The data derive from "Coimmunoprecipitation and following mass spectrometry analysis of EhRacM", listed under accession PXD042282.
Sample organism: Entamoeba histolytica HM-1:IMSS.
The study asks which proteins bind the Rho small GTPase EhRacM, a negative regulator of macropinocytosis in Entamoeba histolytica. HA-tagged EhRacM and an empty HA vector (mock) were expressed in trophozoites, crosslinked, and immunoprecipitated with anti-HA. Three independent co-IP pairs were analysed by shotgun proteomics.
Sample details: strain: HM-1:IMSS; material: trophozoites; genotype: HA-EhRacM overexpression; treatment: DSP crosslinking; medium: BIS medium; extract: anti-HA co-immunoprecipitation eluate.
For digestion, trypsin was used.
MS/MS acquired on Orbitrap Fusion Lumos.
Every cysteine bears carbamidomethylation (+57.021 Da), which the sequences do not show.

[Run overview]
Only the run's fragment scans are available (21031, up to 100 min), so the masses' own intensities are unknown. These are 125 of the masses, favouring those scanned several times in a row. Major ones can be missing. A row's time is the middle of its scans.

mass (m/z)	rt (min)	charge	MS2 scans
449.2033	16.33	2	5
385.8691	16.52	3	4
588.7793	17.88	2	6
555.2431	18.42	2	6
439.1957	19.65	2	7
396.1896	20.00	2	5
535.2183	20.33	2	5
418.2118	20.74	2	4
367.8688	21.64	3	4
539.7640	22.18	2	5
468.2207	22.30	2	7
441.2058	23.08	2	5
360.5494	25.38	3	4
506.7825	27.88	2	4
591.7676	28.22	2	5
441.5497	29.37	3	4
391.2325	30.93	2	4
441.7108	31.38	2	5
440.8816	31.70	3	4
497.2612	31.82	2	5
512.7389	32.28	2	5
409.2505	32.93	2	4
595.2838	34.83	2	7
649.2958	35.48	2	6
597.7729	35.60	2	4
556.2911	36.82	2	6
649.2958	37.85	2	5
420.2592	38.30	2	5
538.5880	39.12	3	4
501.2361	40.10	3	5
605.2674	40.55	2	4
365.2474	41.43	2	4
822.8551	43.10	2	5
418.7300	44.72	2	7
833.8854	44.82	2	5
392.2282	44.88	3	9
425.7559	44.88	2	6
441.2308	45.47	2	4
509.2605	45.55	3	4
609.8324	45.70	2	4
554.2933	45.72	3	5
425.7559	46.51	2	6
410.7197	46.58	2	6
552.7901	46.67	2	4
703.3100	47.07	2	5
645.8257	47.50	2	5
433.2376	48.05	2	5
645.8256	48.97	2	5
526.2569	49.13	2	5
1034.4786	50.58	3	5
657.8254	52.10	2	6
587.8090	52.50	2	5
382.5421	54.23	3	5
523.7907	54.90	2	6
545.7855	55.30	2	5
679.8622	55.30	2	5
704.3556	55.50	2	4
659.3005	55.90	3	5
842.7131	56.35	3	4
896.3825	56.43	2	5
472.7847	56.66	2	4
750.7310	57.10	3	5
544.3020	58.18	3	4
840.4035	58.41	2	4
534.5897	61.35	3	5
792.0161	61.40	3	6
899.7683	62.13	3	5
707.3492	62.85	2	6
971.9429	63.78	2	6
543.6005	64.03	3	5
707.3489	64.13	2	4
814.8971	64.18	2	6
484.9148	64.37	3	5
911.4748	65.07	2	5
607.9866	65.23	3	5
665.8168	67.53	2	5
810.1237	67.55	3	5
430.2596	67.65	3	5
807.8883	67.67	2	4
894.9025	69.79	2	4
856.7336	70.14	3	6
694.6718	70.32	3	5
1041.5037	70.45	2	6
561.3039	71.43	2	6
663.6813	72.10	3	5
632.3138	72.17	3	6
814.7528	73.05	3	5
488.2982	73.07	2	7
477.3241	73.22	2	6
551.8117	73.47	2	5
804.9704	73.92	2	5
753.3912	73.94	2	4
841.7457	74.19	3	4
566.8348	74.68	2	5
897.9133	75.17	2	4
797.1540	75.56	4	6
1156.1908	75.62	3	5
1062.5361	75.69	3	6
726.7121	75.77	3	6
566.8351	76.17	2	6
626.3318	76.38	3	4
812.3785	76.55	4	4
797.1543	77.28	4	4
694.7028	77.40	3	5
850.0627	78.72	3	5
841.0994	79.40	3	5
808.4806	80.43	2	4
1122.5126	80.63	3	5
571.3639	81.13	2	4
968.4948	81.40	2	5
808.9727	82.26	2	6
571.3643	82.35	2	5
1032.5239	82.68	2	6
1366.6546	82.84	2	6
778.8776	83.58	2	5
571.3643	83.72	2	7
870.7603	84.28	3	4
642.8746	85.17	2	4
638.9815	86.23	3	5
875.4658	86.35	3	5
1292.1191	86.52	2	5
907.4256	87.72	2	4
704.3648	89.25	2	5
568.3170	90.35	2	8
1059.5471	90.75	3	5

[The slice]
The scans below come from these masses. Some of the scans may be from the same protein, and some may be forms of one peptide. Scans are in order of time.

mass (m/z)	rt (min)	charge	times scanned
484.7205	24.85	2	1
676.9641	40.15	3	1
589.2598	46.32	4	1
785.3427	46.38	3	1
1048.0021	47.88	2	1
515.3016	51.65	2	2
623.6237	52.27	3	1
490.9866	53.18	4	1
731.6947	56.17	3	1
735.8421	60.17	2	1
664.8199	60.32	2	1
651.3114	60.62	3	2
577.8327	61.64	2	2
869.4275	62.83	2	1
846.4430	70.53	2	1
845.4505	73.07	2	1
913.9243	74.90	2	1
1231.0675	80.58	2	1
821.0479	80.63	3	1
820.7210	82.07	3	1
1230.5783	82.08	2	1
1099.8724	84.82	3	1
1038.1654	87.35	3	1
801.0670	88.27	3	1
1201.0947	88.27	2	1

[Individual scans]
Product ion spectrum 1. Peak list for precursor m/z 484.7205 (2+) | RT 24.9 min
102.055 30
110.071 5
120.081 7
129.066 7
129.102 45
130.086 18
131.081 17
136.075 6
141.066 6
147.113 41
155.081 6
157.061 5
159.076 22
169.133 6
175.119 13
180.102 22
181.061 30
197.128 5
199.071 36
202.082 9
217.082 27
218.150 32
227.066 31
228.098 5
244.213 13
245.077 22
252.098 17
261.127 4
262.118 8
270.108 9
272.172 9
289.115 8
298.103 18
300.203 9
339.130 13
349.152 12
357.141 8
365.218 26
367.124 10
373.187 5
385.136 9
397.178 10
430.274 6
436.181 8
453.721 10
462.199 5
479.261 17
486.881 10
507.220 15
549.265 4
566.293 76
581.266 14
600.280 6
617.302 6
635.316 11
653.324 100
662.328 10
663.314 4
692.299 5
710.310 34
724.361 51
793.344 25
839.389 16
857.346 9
Explained peaks: 147.113 (y1 +K), 218.150 (y2 +A), 365.218 (y3 +F), 479.261 (y4 +N), 566.293 (y5 +S), 653.324 (y6 +S), 724.361 (y7 +A), 839.389 (y8 +D), 245.077 (b2 +ED), 129.102 (y1-18), 130.086 (y1-17), 549.265 (y5-17), 635.316 (y6-18), 227.066 (b2-18), 298.103 (b3-18), 385.136 (b4-18), 102.055 (a1), 217.082 (a2), 131.081 (AS-28 internal), 141.066 (AS-18 internal), 159.076 (AS internal), 202.082 (SN internal), 262.118 (NF internal), 289.115 (SSN internal), 349.152 (SNF internal), 436.181 (SSNF internal), 120.081 (F immonium)
First choice: EDASSNFAK
P(correct): 0.99

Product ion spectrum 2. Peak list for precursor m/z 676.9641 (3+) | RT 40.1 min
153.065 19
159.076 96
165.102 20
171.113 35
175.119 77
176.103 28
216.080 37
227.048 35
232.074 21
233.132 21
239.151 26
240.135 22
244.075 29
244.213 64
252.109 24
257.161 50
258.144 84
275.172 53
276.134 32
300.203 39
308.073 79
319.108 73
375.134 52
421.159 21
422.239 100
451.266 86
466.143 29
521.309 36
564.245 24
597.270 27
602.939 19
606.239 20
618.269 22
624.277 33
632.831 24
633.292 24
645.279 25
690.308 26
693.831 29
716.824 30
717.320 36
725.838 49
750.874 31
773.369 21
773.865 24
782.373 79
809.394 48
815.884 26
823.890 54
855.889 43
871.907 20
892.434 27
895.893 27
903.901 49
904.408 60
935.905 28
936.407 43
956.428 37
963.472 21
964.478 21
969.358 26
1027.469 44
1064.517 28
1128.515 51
Explained peaks: 275.172 (y2 +QK), 422.239 (y3 +F), 521.309 (y4 +V), 809.394 (y6 +CQ), 956.428 (y7 +M[Oxidation]), 1027.469 (y8 +A), 1128.515 (y9 +T), 633.292 (y10^2 +H), 690.308 (y11^2 +N), 725.838 (y12^2 +A), 782.373 (y13^2 +I), 855.889 (y14^2 +M[Oxidation]), 935.905 (y15^2 +C), 624.277 (y15^3), 159.076 (b2 +SA), 319.108 (b3 +C), 466.143 (b4 +M[Oxidation]), 257.161 (y2-18), 258.144 (y2-17), 892.434 (y7-64), 963.472 (y8-64), 1064.517 (y9-64), 693.831 (y12-64^2), 716.824 (y12-18^2), 717.320 (y12-17^2), 773.369 (y13-18^2), 773.865 (y13-17^2), 823.890 (y14-64^2), 903.901 (y15-64^2), 232.074 (AC internal), 252.109 (NH internal), 276.134 (FQ internal), 308.073 (CM[Oxidation] internal), 421.159 (CM[Oxidation]I internal), 904.408 (y15-64^2 iso1), 936.407 (y15^2 iso1), 964.478 (y8-64 iso1)
First choice: SACM[Oxidation]IANHTAM[Oxidation]CQVFQK
P(correct): 0.99

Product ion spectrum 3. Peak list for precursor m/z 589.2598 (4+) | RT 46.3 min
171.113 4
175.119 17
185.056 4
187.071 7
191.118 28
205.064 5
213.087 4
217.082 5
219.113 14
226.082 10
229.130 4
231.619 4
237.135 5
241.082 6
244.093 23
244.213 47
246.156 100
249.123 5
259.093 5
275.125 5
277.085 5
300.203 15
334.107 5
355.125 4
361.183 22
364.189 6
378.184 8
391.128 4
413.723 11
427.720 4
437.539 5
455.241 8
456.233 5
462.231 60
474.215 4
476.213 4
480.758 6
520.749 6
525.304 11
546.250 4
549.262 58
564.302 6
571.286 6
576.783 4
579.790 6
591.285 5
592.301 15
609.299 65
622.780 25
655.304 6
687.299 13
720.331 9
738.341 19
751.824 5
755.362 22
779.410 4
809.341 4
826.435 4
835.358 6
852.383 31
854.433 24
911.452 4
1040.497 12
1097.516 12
Explained peaks: 175.119 (y1 +R), 246.156 (y2 +A), 361.183 (y3 +D), 462.231 (y4 +T), 231.619 (y4^2), 609.299 (y5 +F), 738.341 (y6 +E), 852.383 (y7 +N), 219.113 (b2 +AF), 455.241 (b4 +VH), 592.301 (b5 +H), 755.362 (b6 +Y), 378.184 (b6^2), 854.433 (b7 +V), 427.720 (b7^2), 911.452 (b8 +G), 456.233 (b8^2), 1040.497 (b9 +E), 520.749 (b9^2), 1097.516 (b10 +G), 549.262 (b10^2), 622.780 (b11^2 +M[Oxidation]), 687.299 (b12^2 +E), 751.824 (b13^2 +E), 229.130 (y2-17), 591.285 (y5-18), 720.331 (y6-18), 835.358 (y7-17), 191.118 (a2), 564.302 (a5), 826.435 (a7), 187.071 (GE internal), 205.064 (GM[Oxidation] internal), 217.082 (TD internal), 226.082 (EN-18 internal), 237.135 (VH internal), 241.082 (EE-18 internal), 244.093 (EN internal), 249.123 (FT internal), 259.093 (EE internal), 275.125 (HH internal), 277.085 (M[Oxidation]E internal), 334.107 (EGM[Oxidation] internal), 391.128 (GEGM[Oxidation] internal)
First choice: AFVHHYVGEGM[Oxidation]EENEFTDAR
P(correct): 0.99

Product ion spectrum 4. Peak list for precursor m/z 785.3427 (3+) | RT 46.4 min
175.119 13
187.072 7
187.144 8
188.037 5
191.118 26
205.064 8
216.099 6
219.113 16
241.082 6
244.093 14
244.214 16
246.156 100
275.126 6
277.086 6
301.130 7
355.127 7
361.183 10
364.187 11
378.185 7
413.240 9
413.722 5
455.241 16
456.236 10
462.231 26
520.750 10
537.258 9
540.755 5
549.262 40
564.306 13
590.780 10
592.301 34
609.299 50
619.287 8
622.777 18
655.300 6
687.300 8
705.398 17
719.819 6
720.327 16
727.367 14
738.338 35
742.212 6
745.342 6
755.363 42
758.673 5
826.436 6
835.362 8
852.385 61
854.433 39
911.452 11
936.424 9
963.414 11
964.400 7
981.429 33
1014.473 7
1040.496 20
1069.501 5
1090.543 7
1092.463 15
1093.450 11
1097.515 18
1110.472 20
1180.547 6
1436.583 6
The same neutral mass as scan 3, in a different charge state and at about the same time. The peaks in common include scan 3's b12^2, y1, y2, y3, y4, y5, y6 and y7.
Explained peaks: 175.119 (y1 +R), 246.156 (y2 +A), 361.183 (y3 +D), 462.231 (y4 +T), 609.299 (y5 +F), 738.338 (y6 +E), 852.385 (y7 +N), 981.429 (y8 +E), 1110.472 (y9 +E), 219.113 (b2 +AF), 455.241 (b4 +VH), 592.301 (b5 +H), 755.363 (b6 +Y), 378.185 (b6^2), 854.433 (b7 +V), 911.452 (b8 +G), 1040.496 (b9 +E), 520.750 (b9^2), 1097.515 (b10 +G), 549.262 (b10^2), 622.777 (b11^2 +M[Oxidation]), 687.300 (b12^2 +E), 720.327 (y6-18), 835.362 (y7-17), 963.414 (y8-18), 964.400 (y8-17), 1092.463 (y9-18), 1093.450 (y9-17), 1180.547 (b11-64), 191.118 (a2), 564.306 (a5), 727.367 (a6), 826.436 (a7), 187.072 (GE internal), 205.064 (GM[Oxidation] internal), 216.099 (EN-28 internal), 244.093 (EN internal), 275.126 (HH internal), 277.086 (M[Oxidation]E internal), 301.130 (HY internal), 537.258 (VHHY internal)
First choice: AFVHHYVGEGM[Oxidation]EENEFTDAR
P(correct): 0.99

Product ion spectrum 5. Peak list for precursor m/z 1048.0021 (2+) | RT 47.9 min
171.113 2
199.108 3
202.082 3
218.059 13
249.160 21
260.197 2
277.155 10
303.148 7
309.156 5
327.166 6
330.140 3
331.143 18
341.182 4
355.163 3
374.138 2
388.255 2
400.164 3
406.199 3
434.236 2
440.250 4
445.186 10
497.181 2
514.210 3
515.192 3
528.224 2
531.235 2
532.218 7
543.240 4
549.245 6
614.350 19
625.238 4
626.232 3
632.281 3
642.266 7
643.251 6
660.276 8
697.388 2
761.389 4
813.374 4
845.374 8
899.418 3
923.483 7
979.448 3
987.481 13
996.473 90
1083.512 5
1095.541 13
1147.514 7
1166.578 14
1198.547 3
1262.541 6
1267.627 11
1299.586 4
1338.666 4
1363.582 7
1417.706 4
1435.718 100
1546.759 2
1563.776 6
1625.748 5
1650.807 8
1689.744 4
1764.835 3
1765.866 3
Explained peaks: 434.236 (y4), 899.418 (y9), 996.473 (y10 +P), 1095.541 (y11 +V), 1166.578 (y12 +A), 1267.627 (y13 +T), 1338.666 (y14 +A), 1435.718 (y15 +P), 1563.776 (y16 +Q), 1650.807 (y17 +S), 1764.835 (y18 +N), 218.059 (b2 +CG), 331.143 (b3 +I), 445.186 (b4 +N), 532.218 (b5 +S), 660.276 (b6 +Q), 979.448 (y10-17), 1417.706 (y15-18), 1546.759 (y16-17), 514.210 (b5-18), 515.192 (b5-17), 642.266 (b6-18), 643.251 (b6-17), 303.148 (a3), 632.281 (a6), 171.113 (GI internal), 202.082 (NS internal), 330.140 (NSQ internal), 341.182 (PATA internal), 440.250 (PATAV internal)
First choice: CGINSQPATAVPGSSYASTAR
P(correct): 0.99
Another precursor seems to contribute: YIEPTQTDCPEM[Oxidation]PEQLK/2 at m/z 1047.97, with 260.197 (y2), 277.155 (b2), 388.255 (y3), 406.199 (b3), 614.350 (y5), 761.389 (y6), 987.481 (y8), 1147.514 (y9), 1262.541 (y10), 1363.582 (y11), 1689.744 (y14)

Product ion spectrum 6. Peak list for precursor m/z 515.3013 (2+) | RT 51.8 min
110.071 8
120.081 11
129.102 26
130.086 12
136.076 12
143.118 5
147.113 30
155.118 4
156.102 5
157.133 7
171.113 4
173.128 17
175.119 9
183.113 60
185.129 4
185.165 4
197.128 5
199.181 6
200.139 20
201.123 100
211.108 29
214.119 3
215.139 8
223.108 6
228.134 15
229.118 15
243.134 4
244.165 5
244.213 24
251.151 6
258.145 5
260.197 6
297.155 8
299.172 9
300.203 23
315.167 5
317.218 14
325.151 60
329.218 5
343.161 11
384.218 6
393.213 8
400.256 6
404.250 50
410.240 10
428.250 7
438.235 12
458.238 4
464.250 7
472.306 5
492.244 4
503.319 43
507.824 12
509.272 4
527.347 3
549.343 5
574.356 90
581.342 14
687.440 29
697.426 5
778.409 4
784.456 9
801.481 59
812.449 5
Explained peaks: 147.113 (y1 +K), 260.197 (y2 +I), 317.218 (y3 +G), 404.250 (y4 +S), 503.319 (y5 +V), 574.356 (y6 +A), 687.440 (y7 +L), 801.481 (y8 +N), 229.118 (b2 +EV), 343.161 (b3 +N), 129.102 (y1-18), 130.086 (y1-17), 784.456 (y8-17), 211.108 (b2-18), 325.151 (b3-18), 438.235 (b4-18), 509.272 (b5-18), 201.123 (a2), 315.167 (a3), 143.118 (AV-28 internal), 157.133 (LA-28 internal), 171.113 (AV internal), 185.129 (LA internal), 200.139 (NL-28 internal), 214.119 (VN internal), 228.134 (NL internal), 258.145 (AVS internal), 299.172 (NLA internal)
First choice: EVNLAVSGIK
P(correct): 0.99

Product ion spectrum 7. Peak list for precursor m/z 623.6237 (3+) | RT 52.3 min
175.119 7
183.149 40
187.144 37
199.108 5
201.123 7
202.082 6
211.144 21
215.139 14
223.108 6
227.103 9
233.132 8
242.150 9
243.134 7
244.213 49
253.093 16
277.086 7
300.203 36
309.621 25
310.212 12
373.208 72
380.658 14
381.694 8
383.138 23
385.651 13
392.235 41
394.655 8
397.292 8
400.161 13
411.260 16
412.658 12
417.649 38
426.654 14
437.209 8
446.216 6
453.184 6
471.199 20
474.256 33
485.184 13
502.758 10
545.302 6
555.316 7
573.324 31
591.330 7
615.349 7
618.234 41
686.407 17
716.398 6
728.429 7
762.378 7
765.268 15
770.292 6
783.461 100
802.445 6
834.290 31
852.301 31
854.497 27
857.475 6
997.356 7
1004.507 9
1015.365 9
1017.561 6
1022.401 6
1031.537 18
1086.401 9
Explained peaks: 373.208 (y3 +PEK), 474.256 (y4 +T), 573.324 (y5 +V), 686.407 (y6 +I), 783.461 (y7 +P), 392.235 (y7^2), 854.497 (y8 +A), 1017.561 (y9 +Y), 253.093 (b2 +DH), 400.161 (b3 +F), 471.199 (b4 +A), 618.234 (b5 +M[Oxidation]), 309.621 (b5^2), 765.268 (b6 +M[Oxidation]), 383.138 (b6^2), 852.301 (b7 +S), 426.654 (b7^2), 1015.365 (b8 +Y), 1086.401 (b9 +A), 555.316 (y5-18), 453.184 (b4-18), 834.290 (b7-18), 417.649 (b7-18^2), 997.356 (b8-18), 1022.401 (b9-64), 183.149 (PI-28 internal), 199.108 (TP internal), 201.123 (VT internal), 211.144 (PI internal), 227.103 (PE internal), 310.212 (PIV internal), 411.260 (PIVT internal)
First choice: DHFAM[Oxidation]M[Oxidation]SYAPIVTPEK
P(correct): 0.99

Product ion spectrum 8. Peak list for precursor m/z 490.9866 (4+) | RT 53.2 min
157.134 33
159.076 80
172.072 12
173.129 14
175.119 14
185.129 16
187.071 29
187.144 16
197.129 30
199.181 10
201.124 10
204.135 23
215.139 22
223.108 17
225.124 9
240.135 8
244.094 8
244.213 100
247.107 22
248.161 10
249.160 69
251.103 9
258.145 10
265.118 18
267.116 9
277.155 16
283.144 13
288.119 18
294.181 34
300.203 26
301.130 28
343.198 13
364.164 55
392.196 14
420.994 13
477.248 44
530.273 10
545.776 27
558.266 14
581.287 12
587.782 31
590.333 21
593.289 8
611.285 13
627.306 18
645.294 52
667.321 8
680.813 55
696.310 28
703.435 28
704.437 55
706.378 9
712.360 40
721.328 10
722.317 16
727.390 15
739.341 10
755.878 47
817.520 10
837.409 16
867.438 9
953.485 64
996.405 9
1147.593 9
Explained peaks: 204.135 (y2 +GK), 364.164 (y3 +C), 477.248 (y4 +I), 590.333 (y5 +L), 727.390 (y6 +H), 953.485 (y8 +PE), 545.776 (y9^2 +H), 627.306 (y10^2 +Y), 712.360 (y12^2 +GL), 755.878 (y13^2 +S), 837.409 (y14^2 +Y), 159.076 (b2 +TG), 288.119 (b3 +E), 240.135 (SGL-18 internal), 258.145 (SGL internal)
First choice: TGEYSGLYHPEHLICGK
P(correct): 0.99

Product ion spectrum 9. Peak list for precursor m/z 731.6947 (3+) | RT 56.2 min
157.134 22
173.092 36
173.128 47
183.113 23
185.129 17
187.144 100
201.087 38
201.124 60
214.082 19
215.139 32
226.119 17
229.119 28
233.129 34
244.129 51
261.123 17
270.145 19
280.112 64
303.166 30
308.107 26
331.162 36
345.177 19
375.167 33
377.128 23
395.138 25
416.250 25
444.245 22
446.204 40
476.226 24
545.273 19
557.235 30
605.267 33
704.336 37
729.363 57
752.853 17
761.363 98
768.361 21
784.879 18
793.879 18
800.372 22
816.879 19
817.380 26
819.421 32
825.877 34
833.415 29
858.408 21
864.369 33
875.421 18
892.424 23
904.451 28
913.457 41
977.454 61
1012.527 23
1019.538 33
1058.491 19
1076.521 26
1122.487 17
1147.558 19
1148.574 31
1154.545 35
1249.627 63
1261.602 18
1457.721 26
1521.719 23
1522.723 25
Explained peaks: 864.369 (y7), 977.454 (y8 +L), 1076.521 (y9 +V), 1147.558 (y10 +A), 1261.602 (y11 +N), 1521.719 (y13 +PY), 761.363 (y13^2), 825.877 (y14^2 +E), 875.421 (y15^2 +V), 201.124 (b2 +LS), 345.177 (b4 +SG), 444.245 (b5 +V), 800.372 (y7-64), 913.457 (y8-64), 1012.527 (y9-64), 1457.721 (y13-64), 729.363 (y13-64^2), 752.853 (y13-17^2), 816.879 (y14-18^2), 183.113 (b2-18), 270.145 (b3-18), 173.128 (a2), 416.250 (a5), 226.119 (SGV-18 internal), 244.129 (SGV internal), 331.162 (SSGV internal), 375.167 (PYN internal), 446.204 (PYNA internal), 545.273 (PYNAV internal), 817.380 (y14-18^2 iso1), 1522.723 (y13 iso1)
First choice: LSSGVVEPYNAVLNTHAM[Oxidation]M[Oxidation]K
P(correct): 0.99

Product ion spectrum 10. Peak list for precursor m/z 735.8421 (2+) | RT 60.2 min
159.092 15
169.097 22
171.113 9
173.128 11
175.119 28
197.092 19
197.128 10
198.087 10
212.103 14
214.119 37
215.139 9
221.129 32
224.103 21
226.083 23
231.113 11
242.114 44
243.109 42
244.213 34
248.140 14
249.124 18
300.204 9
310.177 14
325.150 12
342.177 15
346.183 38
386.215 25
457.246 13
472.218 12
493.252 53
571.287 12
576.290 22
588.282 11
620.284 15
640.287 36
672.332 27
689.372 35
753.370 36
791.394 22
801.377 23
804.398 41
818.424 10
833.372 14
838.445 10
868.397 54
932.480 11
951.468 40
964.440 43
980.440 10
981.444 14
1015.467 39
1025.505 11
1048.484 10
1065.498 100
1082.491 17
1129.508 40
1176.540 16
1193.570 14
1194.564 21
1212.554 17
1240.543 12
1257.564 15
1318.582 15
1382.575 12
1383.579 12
Explained peaks: 175.119 (y1 +R), 346.183 (y3 +GN), 493.252 (y4 +F), 640.287 (y5 +M[Oxidation]), 753.370 (y6 +L), 868.397 (y7 +D), 1015.467 (y8 +F), 1129.508 (y9 +N), 1257.564 (y10 +Q), 214.119 (b2 +VN), 342.177 (b3 +Q), 576.290 (y5-64), 689.372 (y6-64), 804.398 (y7-64), 951.468 (y8-64), 1193.570 (y10-64), 1240.543 (y10-17), 620.284 (y10-18^2), 197.092 (b2-17), 325.150 (b3-17), 1194.564 (y10-64 iso1)
First choice: VNQNFDLM[Oxidation]FGNR
P(correct): 0.99

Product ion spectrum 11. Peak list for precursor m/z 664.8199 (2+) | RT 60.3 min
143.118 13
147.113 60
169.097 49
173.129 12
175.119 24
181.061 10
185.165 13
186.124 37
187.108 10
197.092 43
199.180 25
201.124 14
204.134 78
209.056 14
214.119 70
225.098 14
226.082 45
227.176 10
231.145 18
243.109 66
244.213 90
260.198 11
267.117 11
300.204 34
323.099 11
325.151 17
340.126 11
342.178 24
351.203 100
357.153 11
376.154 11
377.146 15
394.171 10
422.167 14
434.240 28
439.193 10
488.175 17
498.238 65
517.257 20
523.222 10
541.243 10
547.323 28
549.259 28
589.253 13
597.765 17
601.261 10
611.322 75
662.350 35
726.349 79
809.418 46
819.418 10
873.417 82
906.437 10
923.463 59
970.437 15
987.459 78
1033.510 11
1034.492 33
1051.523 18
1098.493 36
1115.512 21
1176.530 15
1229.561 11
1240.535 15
Explained peaks: 147.113 (y1 +K), 204.134 (y2 +G), 351.203 (y3 +F), 498.238 (y4 +M[Oxidation]), 611.322 (y5 +L), 726.349 (y6 +D), 873.417 (y7 +F), 987.459 (y8 +N), 1115.512 (y9 +Q), 1229.561 (y10 +N), 214.119 (b2 +VN), 342.178 (b3 +Q), 187.108 (y2-17), 434.240 (y4-64), 547.323 (y5-64), 662.350 (y6-64), 809.418 (y7-64), 923.463 (y8-64), 970.437 (y8-17), 1051.523 (y9-64), 1098.493 (y9-17), 549.259 (y9-18^2), 197.092 (b2-17), 325.151 (b3-17), 439.193 (b4-17), 186.124 (a2), 243.109 (NQ internal), 357.153 (NQN internal), 376.154 (DLM[Oxidation] internal), 377.146 (NFD internal), 523.222 (FDLM[Oxidation] internal)
First choice: VNQNFDLM[Oxidation]FGK
P(correct): 0.99

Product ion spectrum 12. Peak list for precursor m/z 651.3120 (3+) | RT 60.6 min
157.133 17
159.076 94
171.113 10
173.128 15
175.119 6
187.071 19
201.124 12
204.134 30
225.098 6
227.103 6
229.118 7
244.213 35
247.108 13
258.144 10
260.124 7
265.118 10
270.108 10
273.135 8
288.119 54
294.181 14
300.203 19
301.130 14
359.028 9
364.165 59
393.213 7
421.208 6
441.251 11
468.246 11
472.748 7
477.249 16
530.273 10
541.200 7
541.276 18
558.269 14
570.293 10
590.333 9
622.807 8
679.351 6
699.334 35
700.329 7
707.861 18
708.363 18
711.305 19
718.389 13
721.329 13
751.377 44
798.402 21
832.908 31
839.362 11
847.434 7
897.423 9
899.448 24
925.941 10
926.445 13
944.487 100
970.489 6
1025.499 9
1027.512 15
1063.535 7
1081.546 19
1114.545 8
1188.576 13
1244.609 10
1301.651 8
Explained peaks: 204.134 (y2 +GK), 364.165 (y3 +C), 477.249 (y4 +I), 590.333 (y5 +L), 718.389 (y6 +Q), 847.434 (y7 +E), 944.487 (y8 +P), 472.748 (y8^2), 1081.546 (y9 +H), 541.276 (y9^2), 1244.609 (y10 +Y), 622.807 (y10^2), 679.351 (y11^2 +L), 707.861 (y12^2 +G), 751.377 (y13^2 +S), 832.908 (y14^2 +Y), 897.423 (y15^2 +E), 925.941 (y16^2 +G), 159.076 (b2 +TG), 288.119 (b3 +E), 1063.535 (y9-18), 270.108 (b3-18), 260.124 (a3), 171.113 (GL internal), 187.071 (GE internal), 227.103 (PE internal), 258.144 (SGL internal), 273.135 (YH-28 internal), 301.130 (YH internal), 421.208 (YSGL internal), 468.246 (PEQL internal), 708.363 (y12^2 iso1), 926.445 (y16^2 iso1)
First choice: TGEYSGLYHPEQLICGK
P(correct): 0.99

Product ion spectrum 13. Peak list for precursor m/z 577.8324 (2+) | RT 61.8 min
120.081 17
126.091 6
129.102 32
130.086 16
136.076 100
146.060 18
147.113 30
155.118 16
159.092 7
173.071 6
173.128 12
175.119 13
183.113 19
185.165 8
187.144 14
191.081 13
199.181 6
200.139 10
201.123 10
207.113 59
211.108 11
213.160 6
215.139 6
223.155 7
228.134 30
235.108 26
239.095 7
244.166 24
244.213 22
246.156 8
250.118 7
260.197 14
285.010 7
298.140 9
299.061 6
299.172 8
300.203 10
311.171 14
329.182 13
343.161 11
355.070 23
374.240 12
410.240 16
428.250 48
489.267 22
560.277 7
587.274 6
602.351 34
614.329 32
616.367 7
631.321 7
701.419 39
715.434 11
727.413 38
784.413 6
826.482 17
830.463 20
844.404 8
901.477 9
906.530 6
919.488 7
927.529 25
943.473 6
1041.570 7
Explained peaks: 147.113 (y1 +K), 244.166 (y2 +P), 614.329 (y5 +WPS), 826.482 (y7 +VI), 927.529 (y8 +T), 1041.570 (y9 +N), 228.134 (b2 +LN), 329.182 (b3 +T), 428.250 (b4 +V), 727.413 (b6 +IW), 129.102 (y1-18), 130.086 (y1-17), 211.108 (b2-17), 311.171 (b3-18), 410.240 (b4-18), 200.139 (a2), 159.092 (W immonium)
First choice: LNTVIWPSPK
P(correct): 0.99

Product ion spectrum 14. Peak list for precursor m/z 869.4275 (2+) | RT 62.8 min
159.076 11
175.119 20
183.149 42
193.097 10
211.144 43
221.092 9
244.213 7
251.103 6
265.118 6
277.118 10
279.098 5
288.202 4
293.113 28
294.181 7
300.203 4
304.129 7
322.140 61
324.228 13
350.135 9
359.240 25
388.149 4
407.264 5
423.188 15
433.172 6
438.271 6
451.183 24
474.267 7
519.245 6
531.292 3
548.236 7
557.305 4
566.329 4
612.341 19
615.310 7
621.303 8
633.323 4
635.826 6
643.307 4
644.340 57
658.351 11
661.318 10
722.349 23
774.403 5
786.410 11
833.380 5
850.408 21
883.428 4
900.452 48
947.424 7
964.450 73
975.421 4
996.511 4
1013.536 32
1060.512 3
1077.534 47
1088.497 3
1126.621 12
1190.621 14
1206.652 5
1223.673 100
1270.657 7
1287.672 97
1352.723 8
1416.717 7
Explained peaks: 175.119 (y1 +R), 288.202 (y2 +I), 359.240 (y3 +A), 474.267 (y4 +D), 621.303 (y5 +M[Oxidation]), 722.349 (y6 +T), 850.408 (y7 +Q), 964.450 (y8 +N), 1077.534 (y9 +L), 1190.621 (y10 +L), 1287.672 (y11 +P), 644.340 (y11^2), 1416.717 (y12 +E), 159.076 (b2 +TG), 322.140 (b3 +Y), 451.183 (b4 +E), 548.236 (b5 +P), 661.318 (b6 +L), 774.403 (b7 +L), 557.305 (y5-64), 658.351 (y6-64), 786.410 (y7-64), 833.380 (y7-17), 900.452 (y8-64), 947.424 (y8-17), 1013.536 (y9-64), 1060.512 (y9-17), 1126.621 (y10-64), 1223.673 (y11-64), 612.341 (y11-64^2), 635.826 (y11-17^2), 1352.723 (y12-64), 304.129 (b3-18), 433.172 (b4-18), 643.307 (b6-18), 423.188 (a4), 633.323 (a6), 183.149 (PL-28 internal), 193.097 (GY-28 internal), 211.144 (PL internal), 221.092 (GY internal), 265.118 (YE-28 internal), 293.113 (YE internal), 324.228 (PLL internal), 350.135 (GYE internal), 438.271 (PLLN internal), 566.329 (PLLNQ internal)
First choice: TGYEPLLNQTM[Oxidation]DAIR
P(correct): 0.99

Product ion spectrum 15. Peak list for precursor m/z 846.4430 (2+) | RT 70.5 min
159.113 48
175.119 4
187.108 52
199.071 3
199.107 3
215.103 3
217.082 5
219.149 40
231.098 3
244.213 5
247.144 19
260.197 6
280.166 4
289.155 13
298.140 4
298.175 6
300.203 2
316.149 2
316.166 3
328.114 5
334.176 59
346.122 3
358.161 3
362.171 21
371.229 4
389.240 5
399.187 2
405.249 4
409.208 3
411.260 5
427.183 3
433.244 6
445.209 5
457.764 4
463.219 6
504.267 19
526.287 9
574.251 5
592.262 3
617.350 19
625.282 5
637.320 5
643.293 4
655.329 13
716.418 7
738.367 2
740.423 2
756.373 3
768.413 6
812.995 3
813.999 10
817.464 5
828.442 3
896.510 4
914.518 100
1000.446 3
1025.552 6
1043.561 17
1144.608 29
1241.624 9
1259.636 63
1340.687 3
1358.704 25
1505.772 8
Explained peaks: 260.197 (y2 +IK), 389.240 (y3 +E), 504.267 (y4 +D), 617.350 (y5 +I), 716.418 (y6 +V), 817.464 (y7 +T), 914.518 (y8 +P), 457.764 (y8^2), 1043.561 (y9 +E), 1144.608 (y10 +T), 1259.636 (y11 +D), 1358.704 (y12 +V), 1505.772 (y13 +F), 187.108 (b2 +SV), 334.176 (b3 +F), 433.244 (b4 +V), 371.229 (y3-18), 896.510 (y8-18), 1025.552 (y9-18), 1241.624 (y11-18), 1340.687 (y12-18), 316.166 (b3-18), 159.113 (a2), 405.249 (a4), 199.071 (DT-18 internal), 199.107 (PT internal), 215.103 (VD internal), 217.082 (DT internal), 219.149 (VF-28 internal), 231.098 (TE internal), 247.144 (VF internal), 280.166 (PTV-18 internal), 298.140 (VDT-18 internal), 298.175 (PTV internal), 316.149 (VDT internal), 328.114 (DTE-18 internal), 346.122 (DTE internal), 358.161 (IDE internal), 362.171 (FVD internal), 411.260 (PTVI internal), 463.219 (FVDT internal), 526.287 (PTVID internal), 655.329 (PTVIDE internal)
First choice: SVFVDTEPTVIDEIK
P(correct): 0.99

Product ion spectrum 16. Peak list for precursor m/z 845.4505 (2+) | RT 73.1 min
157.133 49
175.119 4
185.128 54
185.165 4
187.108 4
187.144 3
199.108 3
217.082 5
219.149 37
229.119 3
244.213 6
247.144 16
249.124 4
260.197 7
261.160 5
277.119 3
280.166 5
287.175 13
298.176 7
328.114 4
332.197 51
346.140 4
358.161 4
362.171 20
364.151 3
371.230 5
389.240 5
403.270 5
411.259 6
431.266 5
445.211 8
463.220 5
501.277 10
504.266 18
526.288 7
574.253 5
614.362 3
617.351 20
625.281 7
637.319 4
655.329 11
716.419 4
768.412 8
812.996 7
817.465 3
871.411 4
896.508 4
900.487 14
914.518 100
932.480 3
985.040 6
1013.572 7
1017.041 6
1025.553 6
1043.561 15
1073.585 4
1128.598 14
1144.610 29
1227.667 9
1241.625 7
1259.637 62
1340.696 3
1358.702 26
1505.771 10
Explained peaks: 260.197 (y2 +IK), 389.240 (y3 +E), 504.266 (y4 +D), 617.351 (y5 +I), 716.419 (y6 +V), 817.465 (y7 +T), 914.518 (y8 +P), 1043.561 (y9 +E), 1144.610 (y10 +T), 1259.637 (y11 +D), 1358.702 (y12 +V), 1505.771 (y13 +F), 185.128 (b2 +AI), 332.197 (b3 +F), 431.266 (b4 +V), 371.230 (y3-18), 896.508 (y8-18), 1025.553 (y9-18), 1241.625 (y11-18), 1340.696 (y12-18), 157.133 (a2), 403.270 (a4), 199.108 (PT internal), 217.082 (DT internal), 219.149 (FV-28 internal), 229.119 (ID internal), 247.144 (FV internal), 261.160 (IF internal), 280.166 (PTV-18 internal), 298.176 (PTV internal), 358.161 (IDE internal), 362.171 (FVD internal), 411.259 (PTVI internal), 463.220 (FVDT internal), 526.288 (PTVID internal), 655.329 (PTVIDE internal)
First choice: AIFVDTEPTVIDEIK
P(correct): 0.99

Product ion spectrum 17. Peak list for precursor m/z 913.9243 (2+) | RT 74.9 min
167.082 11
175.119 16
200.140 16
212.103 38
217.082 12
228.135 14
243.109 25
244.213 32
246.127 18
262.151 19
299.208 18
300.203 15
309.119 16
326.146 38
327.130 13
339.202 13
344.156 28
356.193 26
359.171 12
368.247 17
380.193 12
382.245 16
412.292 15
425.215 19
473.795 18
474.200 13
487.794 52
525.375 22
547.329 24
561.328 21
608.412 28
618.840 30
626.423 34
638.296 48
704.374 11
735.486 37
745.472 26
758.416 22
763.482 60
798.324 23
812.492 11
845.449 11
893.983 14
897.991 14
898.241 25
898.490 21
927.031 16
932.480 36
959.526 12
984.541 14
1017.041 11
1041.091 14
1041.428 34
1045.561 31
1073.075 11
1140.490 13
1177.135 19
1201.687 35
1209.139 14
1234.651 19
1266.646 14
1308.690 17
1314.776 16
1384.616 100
Explained peaks: 638.296 (y5), 798.324 (y6 +C), 1041.428 (y8 +GW), 1140.490 (y9 +V), 1384.616 (y11 +PF), 243.109 (b2 +QN), 344.156 (b3 +T), 326.146 (b3-18), 327.130 (b3-17), 425.215 (b4-18)
First choice: QNTVPFVGWCPCSFK
P(correct): 0.99

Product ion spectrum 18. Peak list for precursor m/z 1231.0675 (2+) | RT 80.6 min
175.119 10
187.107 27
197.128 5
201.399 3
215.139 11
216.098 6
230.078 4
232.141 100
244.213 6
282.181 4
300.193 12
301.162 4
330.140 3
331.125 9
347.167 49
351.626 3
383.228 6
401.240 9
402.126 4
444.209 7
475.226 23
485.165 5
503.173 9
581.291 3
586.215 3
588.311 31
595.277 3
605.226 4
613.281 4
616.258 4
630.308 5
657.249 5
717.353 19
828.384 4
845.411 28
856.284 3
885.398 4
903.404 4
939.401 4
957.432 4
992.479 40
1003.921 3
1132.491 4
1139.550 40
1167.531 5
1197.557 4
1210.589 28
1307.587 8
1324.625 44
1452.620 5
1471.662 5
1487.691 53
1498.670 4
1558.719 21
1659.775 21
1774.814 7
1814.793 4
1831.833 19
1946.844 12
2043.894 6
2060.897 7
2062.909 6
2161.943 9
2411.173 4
Explained peaks: 175.119 (y1 +R), 232.141 (y2 +G), 347.167 (y3 +N[Deamidated]), 475.226 (y4 +Q), 588.311 (y5 +L), 717.353 (y6 +E), 845.411 (y7 +Q), 992.479 (y8 +F), 1139.550 (y9 +F), 1210.589 (y10 +A), 1324.625 (y11 +N), 1487.691 (y12 +Y), 1558.719 (y13 +A), 1659.775 (y14 +T), 1774.814 (y15 +D), 1831.833 (y16 +G), 1946.844 (y17 +D), 2060.897 (y18 +N), 2161.943 (y19 +T), 187.107 (b2 +SV), 300.193 (b3 +I), 401.240 (b4 +T), 630.308 (b6 +ND), 903.404 (b9 +GDT), 330.140 (y3-17), 828.384 (y7-17), 1814.793 (y16-17), 282.181 (b3-18), 383.228 (b4-18), 613.281 (b6-17), 885.398 (b9-18), 1452.620 (b14-17), 197.128 (IT-18 internal), 215.139 (IT internal), 216.098 (TN internal), 230.078 (ND internal), 331.125 (TND internal), 402.126 (NDGD internal), 444.209 (ITND internal)
First choice: SVITNDGDTAYNAFFQELQN[Deamidated]GR
P(correct): 0.99

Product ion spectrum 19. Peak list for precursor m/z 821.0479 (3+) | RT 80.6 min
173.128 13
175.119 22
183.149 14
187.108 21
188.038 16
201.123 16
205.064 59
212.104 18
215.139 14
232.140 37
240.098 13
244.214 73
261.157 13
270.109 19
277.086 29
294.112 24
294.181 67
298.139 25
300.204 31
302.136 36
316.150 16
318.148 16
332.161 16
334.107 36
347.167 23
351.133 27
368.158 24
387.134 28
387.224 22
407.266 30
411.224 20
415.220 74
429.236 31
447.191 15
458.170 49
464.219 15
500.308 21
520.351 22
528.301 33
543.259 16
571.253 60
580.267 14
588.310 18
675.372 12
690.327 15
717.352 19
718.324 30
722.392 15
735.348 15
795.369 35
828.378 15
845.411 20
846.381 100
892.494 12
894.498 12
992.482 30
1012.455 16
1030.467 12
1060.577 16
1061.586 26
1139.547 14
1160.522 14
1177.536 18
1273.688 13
Same neutral mass as scan 18, at another charge and at about the same time. Shared peaks include that scan's y1, y2, y3, y5, y6, y7, y8 and y9.
Explained peaks: 175.119 (y1 +R), 232.140 (y2 +G), 347.167 (y3 +N[Deamidated]), 588.310 (y5 +LQ), 717.352 (y6 +E), 845.411 (y7 +Q), 992.482 (y8 +F), 1139.547 (y9 +F), 187.108 (b2 +SV), 828.378 (y7-17), 735.348 (y12-18^2)
First choice: SVITNDGDTAYNAFFQELQN[Deamidated]GR
P(correct): 0.90

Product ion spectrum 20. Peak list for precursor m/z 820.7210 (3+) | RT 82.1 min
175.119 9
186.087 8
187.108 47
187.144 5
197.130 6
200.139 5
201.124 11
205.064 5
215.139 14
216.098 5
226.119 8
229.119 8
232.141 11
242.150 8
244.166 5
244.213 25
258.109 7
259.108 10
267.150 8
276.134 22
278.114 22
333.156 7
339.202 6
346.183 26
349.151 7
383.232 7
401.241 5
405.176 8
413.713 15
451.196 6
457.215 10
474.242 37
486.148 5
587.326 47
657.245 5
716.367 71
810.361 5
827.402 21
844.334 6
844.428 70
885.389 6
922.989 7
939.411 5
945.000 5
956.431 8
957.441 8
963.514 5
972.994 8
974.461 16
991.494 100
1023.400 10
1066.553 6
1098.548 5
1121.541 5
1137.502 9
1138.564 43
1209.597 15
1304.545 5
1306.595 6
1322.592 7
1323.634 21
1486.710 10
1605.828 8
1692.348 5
Relative to scan 18, this peptide measures about 0.98 Da lighter. Shared peaks include scan 18's b2, b4, y1 and y2. Shifted by that mass: that scan's y3 to 346.183, y4 to 474.242, y5 to 587.326, y6 to 716.367, y7 to 844.428.
Explained peaks: 175.119 (y1 +R), 232.141 (y2 +G), 346.183 (y3 +N), 474.242 (y4 +Q), 587.326 (y5 +L), 716.367 (y6 +E), 844.428 (y7 +Q), 991.494 (y8 +F), 1138.564 (y9 +F), 1209.597 (y10 +A), 1323.634 (y11 +N), 1486.710 (y12 +Y), 187.108 (b2 +SV), 401.241 (b4 +IT), 1137.502 (b11), 1322.592 (b13 +NA), 457.215 (y4-17), 827.402 (y7-17), 413.713 (y7-18^2), 1121.541 (y9-17), 383.232 (b4-18), 885.389 (b9-18), 956.431 (b10-18), 186.087 (NA internal), 187.144 (IT-28 internal), 197.130 (IT-18 internal), 215.139 (IT internal), 216.098 (TN internal), 242.150 (LQ internal), 258.109 (QE internal), 276.134 (FQ internal), 278.114 (YN internal), 333.156 (NAF internal), 349.151 (AYN internal), 405.176 (FQE internal), 957.441 (b10-18 iso1)
First choice: SVITNDGDTAYNAFFQELQNGR
P(correct): 0.99

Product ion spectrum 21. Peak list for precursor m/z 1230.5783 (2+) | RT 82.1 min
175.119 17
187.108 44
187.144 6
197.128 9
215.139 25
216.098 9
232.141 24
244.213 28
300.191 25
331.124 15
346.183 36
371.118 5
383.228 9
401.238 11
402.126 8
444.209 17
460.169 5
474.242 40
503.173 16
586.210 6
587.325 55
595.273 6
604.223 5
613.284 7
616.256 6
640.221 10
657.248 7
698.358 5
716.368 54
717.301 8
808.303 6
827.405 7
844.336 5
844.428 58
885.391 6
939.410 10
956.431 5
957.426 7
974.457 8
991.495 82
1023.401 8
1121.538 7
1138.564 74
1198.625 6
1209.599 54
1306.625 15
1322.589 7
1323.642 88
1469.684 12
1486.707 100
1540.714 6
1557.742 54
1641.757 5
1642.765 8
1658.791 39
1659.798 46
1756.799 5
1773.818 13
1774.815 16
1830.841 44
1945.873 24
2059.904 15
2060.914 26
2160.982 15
The same neutral mass as scan 20, at another charge and at about the same time. Recurring here: scan 20's y5, y6, y7, y8, y9, y10, y11 and y12.
Explained peaks: 175.119 (y1 +R), 232.141 (y2 +G), 346.183 (y3 +N), 474.242 (y4 +Q), 587.325 (y5 +L), 716.368 (y6 +E), 844.428 (y7 +Q), 991.495 (y8 +F), 1138.564 (y9 +F), 1209.599 (y10 +A), 1323.642 (y11 +N), 1486.707 (y12 +Y), 1557.742 (y13 +A), 1658.791 (y14 +T), 1773.818 (y15 +D), 1830.841 (y16 +G), 1945.873 (y17 +D), 2059.904 (y18 +N), 187.108 (b2 +SV), 300.191 (b3 +I), 401.238 (b4 +T), 1322.589 (b13), 698.358 (y6-18), 827.405 (y7-17), 1121.538 (y9-17), 1306.625 (y11-17), 1469.684 (y12-17), 1540.714 (y13-17), 1641.757 (y14-17), 1756.799 (y15-17), 383.228 (b4-18), 613.284 (b6-17), 885.391 (b9-18), 956.431 (b10-18), 187.144 (IT-28 internal), 197.128 (IT-18 internal), 215.139 (IT internal), 216.098 (TN internal), 331.124 (TND internal), 402.126 (NDGD internal), 444.209 (ITND internal), 1642.765 (y14-17 iso1), 1659.798 (y14 iso1), 1774.815 (y15 iso1), 2060.914 (y18 iso1)
First choice: SVITNDGDTAYNAFFQELQNGR
P(correct): 0.99

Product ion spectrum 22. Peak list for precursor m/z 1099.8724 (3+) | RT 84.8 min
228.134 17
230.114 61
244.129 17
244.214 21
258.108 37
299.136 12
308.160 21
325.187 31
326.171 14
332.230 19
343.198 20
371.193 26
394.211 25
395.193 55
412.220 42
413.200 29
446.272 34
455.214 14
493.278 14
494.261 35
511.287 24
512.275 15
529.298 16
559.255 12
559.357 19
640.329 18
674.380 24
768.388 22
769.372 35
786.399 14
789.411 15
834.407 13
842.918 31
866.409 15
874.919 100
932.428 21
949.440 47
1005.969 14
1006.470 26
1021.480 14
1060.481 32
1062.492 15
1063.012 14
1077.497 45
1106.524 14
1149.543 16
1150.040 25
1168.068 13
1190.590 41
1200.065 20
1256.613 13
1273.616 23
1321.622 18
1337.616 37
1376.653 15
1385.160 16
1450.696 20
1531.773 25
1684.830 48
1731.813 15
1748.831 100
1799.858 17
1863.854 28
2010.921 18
Explained peaks: 332.230 (y3 +KGK), 446.272 (y4 +N), 559.357 (y5 +I), 674.380 (y6 +D), 789.411 (y7 +D), 949.440 (y8 +C), 1077.497 (y9 +Q), 1190.590 (y10 +I), 1337.616 (y11 +M[Oxidation]), 1450.696 (y12 +L), 769.372 (y13^2 +S), 1748.831 (y15 +PN), 874.919 (y15^2), 1863.854 (y16 +D), 932.428 (y16^2), 2010.921 (y17 +F), 1005.969 (y17^2), 1149.543 (y20^2 +SSL), 1200.065 (y21^2 +T), 1256.613 (y22^2 +L), 1385.160 (y24^2 +QE), 230.114 (b2 +QT), 343.198 (b3 +L), 529.298 (b5 +SV), 786.399 (b7 +QE), 1060.481 (y9-17), 1273.616 (y11-64), 1684.830 (y15-64), 1731.813 (y15-17), 842.918 (y15-64^2), 866.409 (y15-17^2), 1799.858 (y16-64), 1168.068 (y21-64^2), 1376.653 (y24-17^2), 325.187 (b3-18), 326.171 (b3-17), 412.220 (b4-18), 413.200 (b4-17), 511.287 (b5-18), 512.275 (b5-17), 640.329 (b6-17), 768.388 (b7-18), 1531.773 (b14-18), 228.134 (VQ internal), 258.108 (QE internal), 299.136 (PNS internal), 371.193 (QEL internal), 559.255 (PNSLM[Oxidation] internal), 1006.470 (y17^2 iso1), 1150.040 (y20^2 iso1)
First choice: QTLSVQELTSSLFDPNSLM[Oxidation]IQCDDINKGK
P(correct): 0.99

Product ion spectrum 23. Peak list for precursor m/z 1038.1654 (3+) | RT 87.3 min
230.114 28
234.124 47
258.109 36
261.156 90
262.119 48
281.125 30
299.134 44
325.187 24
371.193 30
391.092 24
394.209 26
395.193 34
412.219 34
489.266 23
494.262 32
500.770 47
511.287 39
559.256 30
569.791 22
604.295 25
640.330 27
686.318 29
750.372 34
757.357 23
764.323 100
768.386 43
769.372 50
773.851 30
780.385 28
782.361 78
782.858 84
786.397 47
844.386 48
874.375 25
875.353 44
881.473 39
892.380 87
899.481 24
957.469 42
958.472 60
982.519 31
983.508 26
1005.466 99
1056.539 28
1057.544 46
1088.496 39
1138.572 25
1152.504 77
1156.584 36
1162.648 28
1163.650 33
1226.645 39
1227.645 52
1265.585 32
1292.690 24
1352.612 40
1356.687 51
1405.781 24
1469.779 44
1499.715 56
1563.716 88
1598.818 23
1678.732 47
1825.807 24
Relative to scan 22, this peptide measures about 185.12 Da lighter. Recurring here: scan 22's b2 and b7. Shifted by that mass: scan 22's y4 to 261.156 (y2 here), y6 to 489.266 (y4 here), y7 to 604.295 (y5 here), y8 to 764.323 (y6 here), y9 to 892.380 (y7 here).
Explained peaks: 261.156 (y2 +NK), 489.266 (y4 +DI), 604.295 (y5 +D), 764.323 (y6 +C), 892.380 (y7 +Q), 1005.466 (y8 +I), 1152.504 (y9 +M[Oxidation]), 1265.585 (y10 +L), 1352.612 (y11 +S), 1563.716 (y13 +PN), 782.361 (y13^2), 1678.732 (y14 +D), 1825.807 (y15 +F), 230.114 (b2 +QT), 786.397 (b7), 899.481 (b8 +L), 874.375 (y7-18), 875.353 (y7-17), 1088.496 (y9-64), 1499.715 (y13-64), 773.851 (y13-17^2), 325.187 (b3-18), 412.219 (b4-18), 511.287 (b5-18), 640.330 (b6-17), 768.386 (b7-18), 769.372 (b7-17), 881.473 (b8-18), 982.519 (b9-18), 983.508 (b9-17), 1156.584 (b11-18), 258.109 (QE internal), 281.125 (PNS-18 internal), 299.134 (PNS internal), 371.193 (QEL internal), 391.092 (CDD internal), 559.256 (PNSLM[Oxidation] internal), 782.858 (y13^2 iso1)
First choice: QTLSVQELTSSLFDPNSLM[Oxidation]IQCDDINK
P(correct): 0.99
Another precursor seems to contribute: NFSGAELEGLVISASSFAM[Oxidation]K/2 at m/z 1037.51, with 262.119 (b2), 686.318 (y6), 757.357 (y7), 844.386 (y8), 957.469 (y9), 1056.539 (y10), 1226.645 (y12)

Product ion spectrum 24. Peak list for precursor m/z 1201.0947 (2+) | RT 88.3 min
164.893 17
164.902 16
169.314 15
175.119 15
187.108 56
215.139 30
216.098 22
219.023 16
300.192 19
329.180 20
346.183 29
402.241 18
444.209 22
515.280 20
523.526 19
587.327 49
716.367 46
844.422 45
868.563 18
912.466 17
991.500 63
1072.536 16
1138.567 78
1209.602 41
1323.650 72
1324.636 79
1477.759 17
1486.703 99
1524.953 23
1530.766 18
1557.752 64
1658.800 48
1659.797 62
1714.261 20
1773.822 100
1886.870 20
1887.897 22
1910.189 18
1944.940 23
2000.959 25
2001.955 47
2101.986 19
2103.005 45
Explained peaks: 175.119 (y1 +R), 346.183 (y3 +NG), 587.327 (y5 +LQ), 716.367 (y6 +E), 844.422 (y7 +Q), 991.500 (y8 +F), 1138.567 (y9 +F), 1209.602 (y10 +A), 1323.650 (y11 +N), 1486.703 (y12 +Y), 1658.800 (y14 +TA), 1773.822 (y15 +D), 1886.870 (y16 +I), 2000.959 (y18 +GG), 2101.986 (y19 +T), 187.108 (b2 +SV), 300.192 (b3 +I), 515.280 (b6 +TGG), 1557.752 (b15), 215.139 (IT internal), 216.098 (TGG internal), 329.180 (ITGG internal), 1659.797 (y14 iso1), 2001.955 (y18 iso1), 2103.005 (y19 iso1)
First choice: SVITGGIDTAYNAFFQELQNGR
P(correct): 0.99

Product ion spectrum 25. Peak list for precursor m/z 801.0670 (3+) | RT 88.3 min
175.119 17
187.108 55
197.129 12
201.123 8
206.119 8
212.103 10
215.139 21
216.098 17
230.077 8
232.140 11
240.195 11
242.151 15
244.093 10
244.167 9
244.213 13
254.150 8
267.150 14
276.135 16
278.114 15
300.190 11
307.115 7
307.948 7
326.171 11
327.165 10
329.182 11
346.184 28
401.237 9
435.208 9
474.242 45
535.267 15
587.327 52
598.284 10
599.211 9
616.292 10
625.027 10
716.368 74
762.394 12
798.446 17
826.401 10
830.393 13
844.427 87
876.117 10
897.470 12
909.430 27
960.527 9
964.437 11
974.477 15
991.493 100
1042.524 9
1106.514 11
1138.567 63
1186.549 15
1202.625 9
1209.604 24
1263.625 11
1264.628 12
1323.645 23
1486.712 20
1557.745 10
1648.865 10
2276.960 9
The same neutral mass as scan 24, in a different charge state and at about the same time. The peaks in common include that scan's y3, y5, y6, y8, y9, y10, y11 and y12.
Explained peaks: 175.119 (y1 +R), 232.140 (y2 +G), 346.184 (y3 +N), 474.242 (y4 +Q), 587.327 (y5 +L), 716.368 (y6 +E), 991.493 (y8 +FQ), 1138.567 (y9 +F), 1209.604 (y10 +A), 1323.645 (y11 +N), 1486.712 (y12 +Y), 187.108 (b2 +SV), 300.190 (b3 +I), 401.237 (b4 +T), 1263.625 (b13), 1557.745 (b15 +FF), 974.477 (y8-17), 897.470 (b10-18), 197.129 (IT-18 internal), 215.139 (IT internal), 216.098 (TGG internal), 242.151 (LQ internal), 276.135 (FQ internal), 278.114 (YN internal), 329.182 (ITGG internal), 1264.628 (b13 iso1)
First choice: SVITGGIDTAYNAFFQELQNGR
P(correct): 0.99

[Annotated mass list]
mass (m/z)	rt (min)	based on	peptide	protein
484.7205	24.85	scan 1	EDASSNFAK	A-TUB
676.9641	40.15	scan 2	SACM[Oxidation]IANHTAM[Oxidation]CQVFQK	A-TUB
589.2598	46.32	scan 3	AFVHHYVGEGM[Oxidation]EENEFTDAR	A-TUB
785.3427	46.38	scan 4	AFVHHYVGEGM[Oxidation]EENEFTDAR	A-TUB
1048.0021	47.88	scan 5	CGINSQPATAVPGSSYASTAR	A-TUB
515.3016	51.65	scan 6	EVNLAVSGIK	A-TUB
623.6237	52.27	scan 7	DHFAM[Oxidation]M[Oxidation]SYAPIVTPEK	A-TUB
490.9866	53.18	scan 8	TGEYSGLYHPEHLICGK	A-TUB
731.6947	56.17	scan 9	LSSGVVEPYNAVLNTHAM[Oxidation]M[Oxidation]K	A-TUB
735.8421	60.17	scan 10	VNQNFDLM[Oxidation]FGNR	a variant or close relative of A-TUB
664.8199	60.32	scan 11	VNQNFDLM[Oxidation]FGK	A-TUB
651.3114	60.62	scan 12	TGEYSGLYHPEQLICGK	a variant or close relative of A-TUB
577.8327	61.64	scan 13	LNTVIWPSPK	A-TUB
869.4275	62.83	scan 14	TGYEPLLNQTM[Oxidation]DAIR	A-TUB
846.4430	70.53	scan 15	SVFVDTEPTVIDEIK	a variant or close relative of A-TUB
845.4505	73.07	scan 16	AIFVDTEPTVIDEIK	A-TUB
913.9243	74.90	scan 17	QNTVPFVGWCPCSFK	A-TUB
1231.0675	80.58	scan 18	SVITNDGDTAYNAFFQELQN[Deamidated]GR	a variant or close relative of A-TUB
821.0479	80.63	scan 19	SVITNDGDTAYNAFFQELQN[Deamidated]GR	a variant or close relative of A-TUB
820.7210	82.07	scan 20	SVITNDGDTAYNAFFQELQNGR	a variant or close relative of A-TUB
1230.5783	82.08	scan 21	SVITNDGDTAYNAFFQELQNGR	a variant or close relative of A-TUB
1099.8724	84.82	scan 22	QTLSVQELTSSLFDPNSLM[Oxidation]IQCDDINKGK	A-TUB
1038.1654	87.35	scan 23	QTLSVQELTSSLFDPNSLM[Oxidation]IQCDDINK	A-TUB
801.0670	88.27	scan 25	SVITGGIDTAYNAFFQELQNGR	A-TUB
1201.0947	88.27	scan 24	SVITGGIDTAYNAFFQELQNGR	A-TUB

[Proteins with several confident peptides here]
- Scans 1, 2, 3, 4, 5, 6, 7, 8, 9, 10, 11, 12, 13, 14, 15, 16, 17, 18, 19, 20, 21, 22, 23, 24 and 25: 20 peptides of Tubulin alpha chain (A-TUB, P31017) or of its close relatives.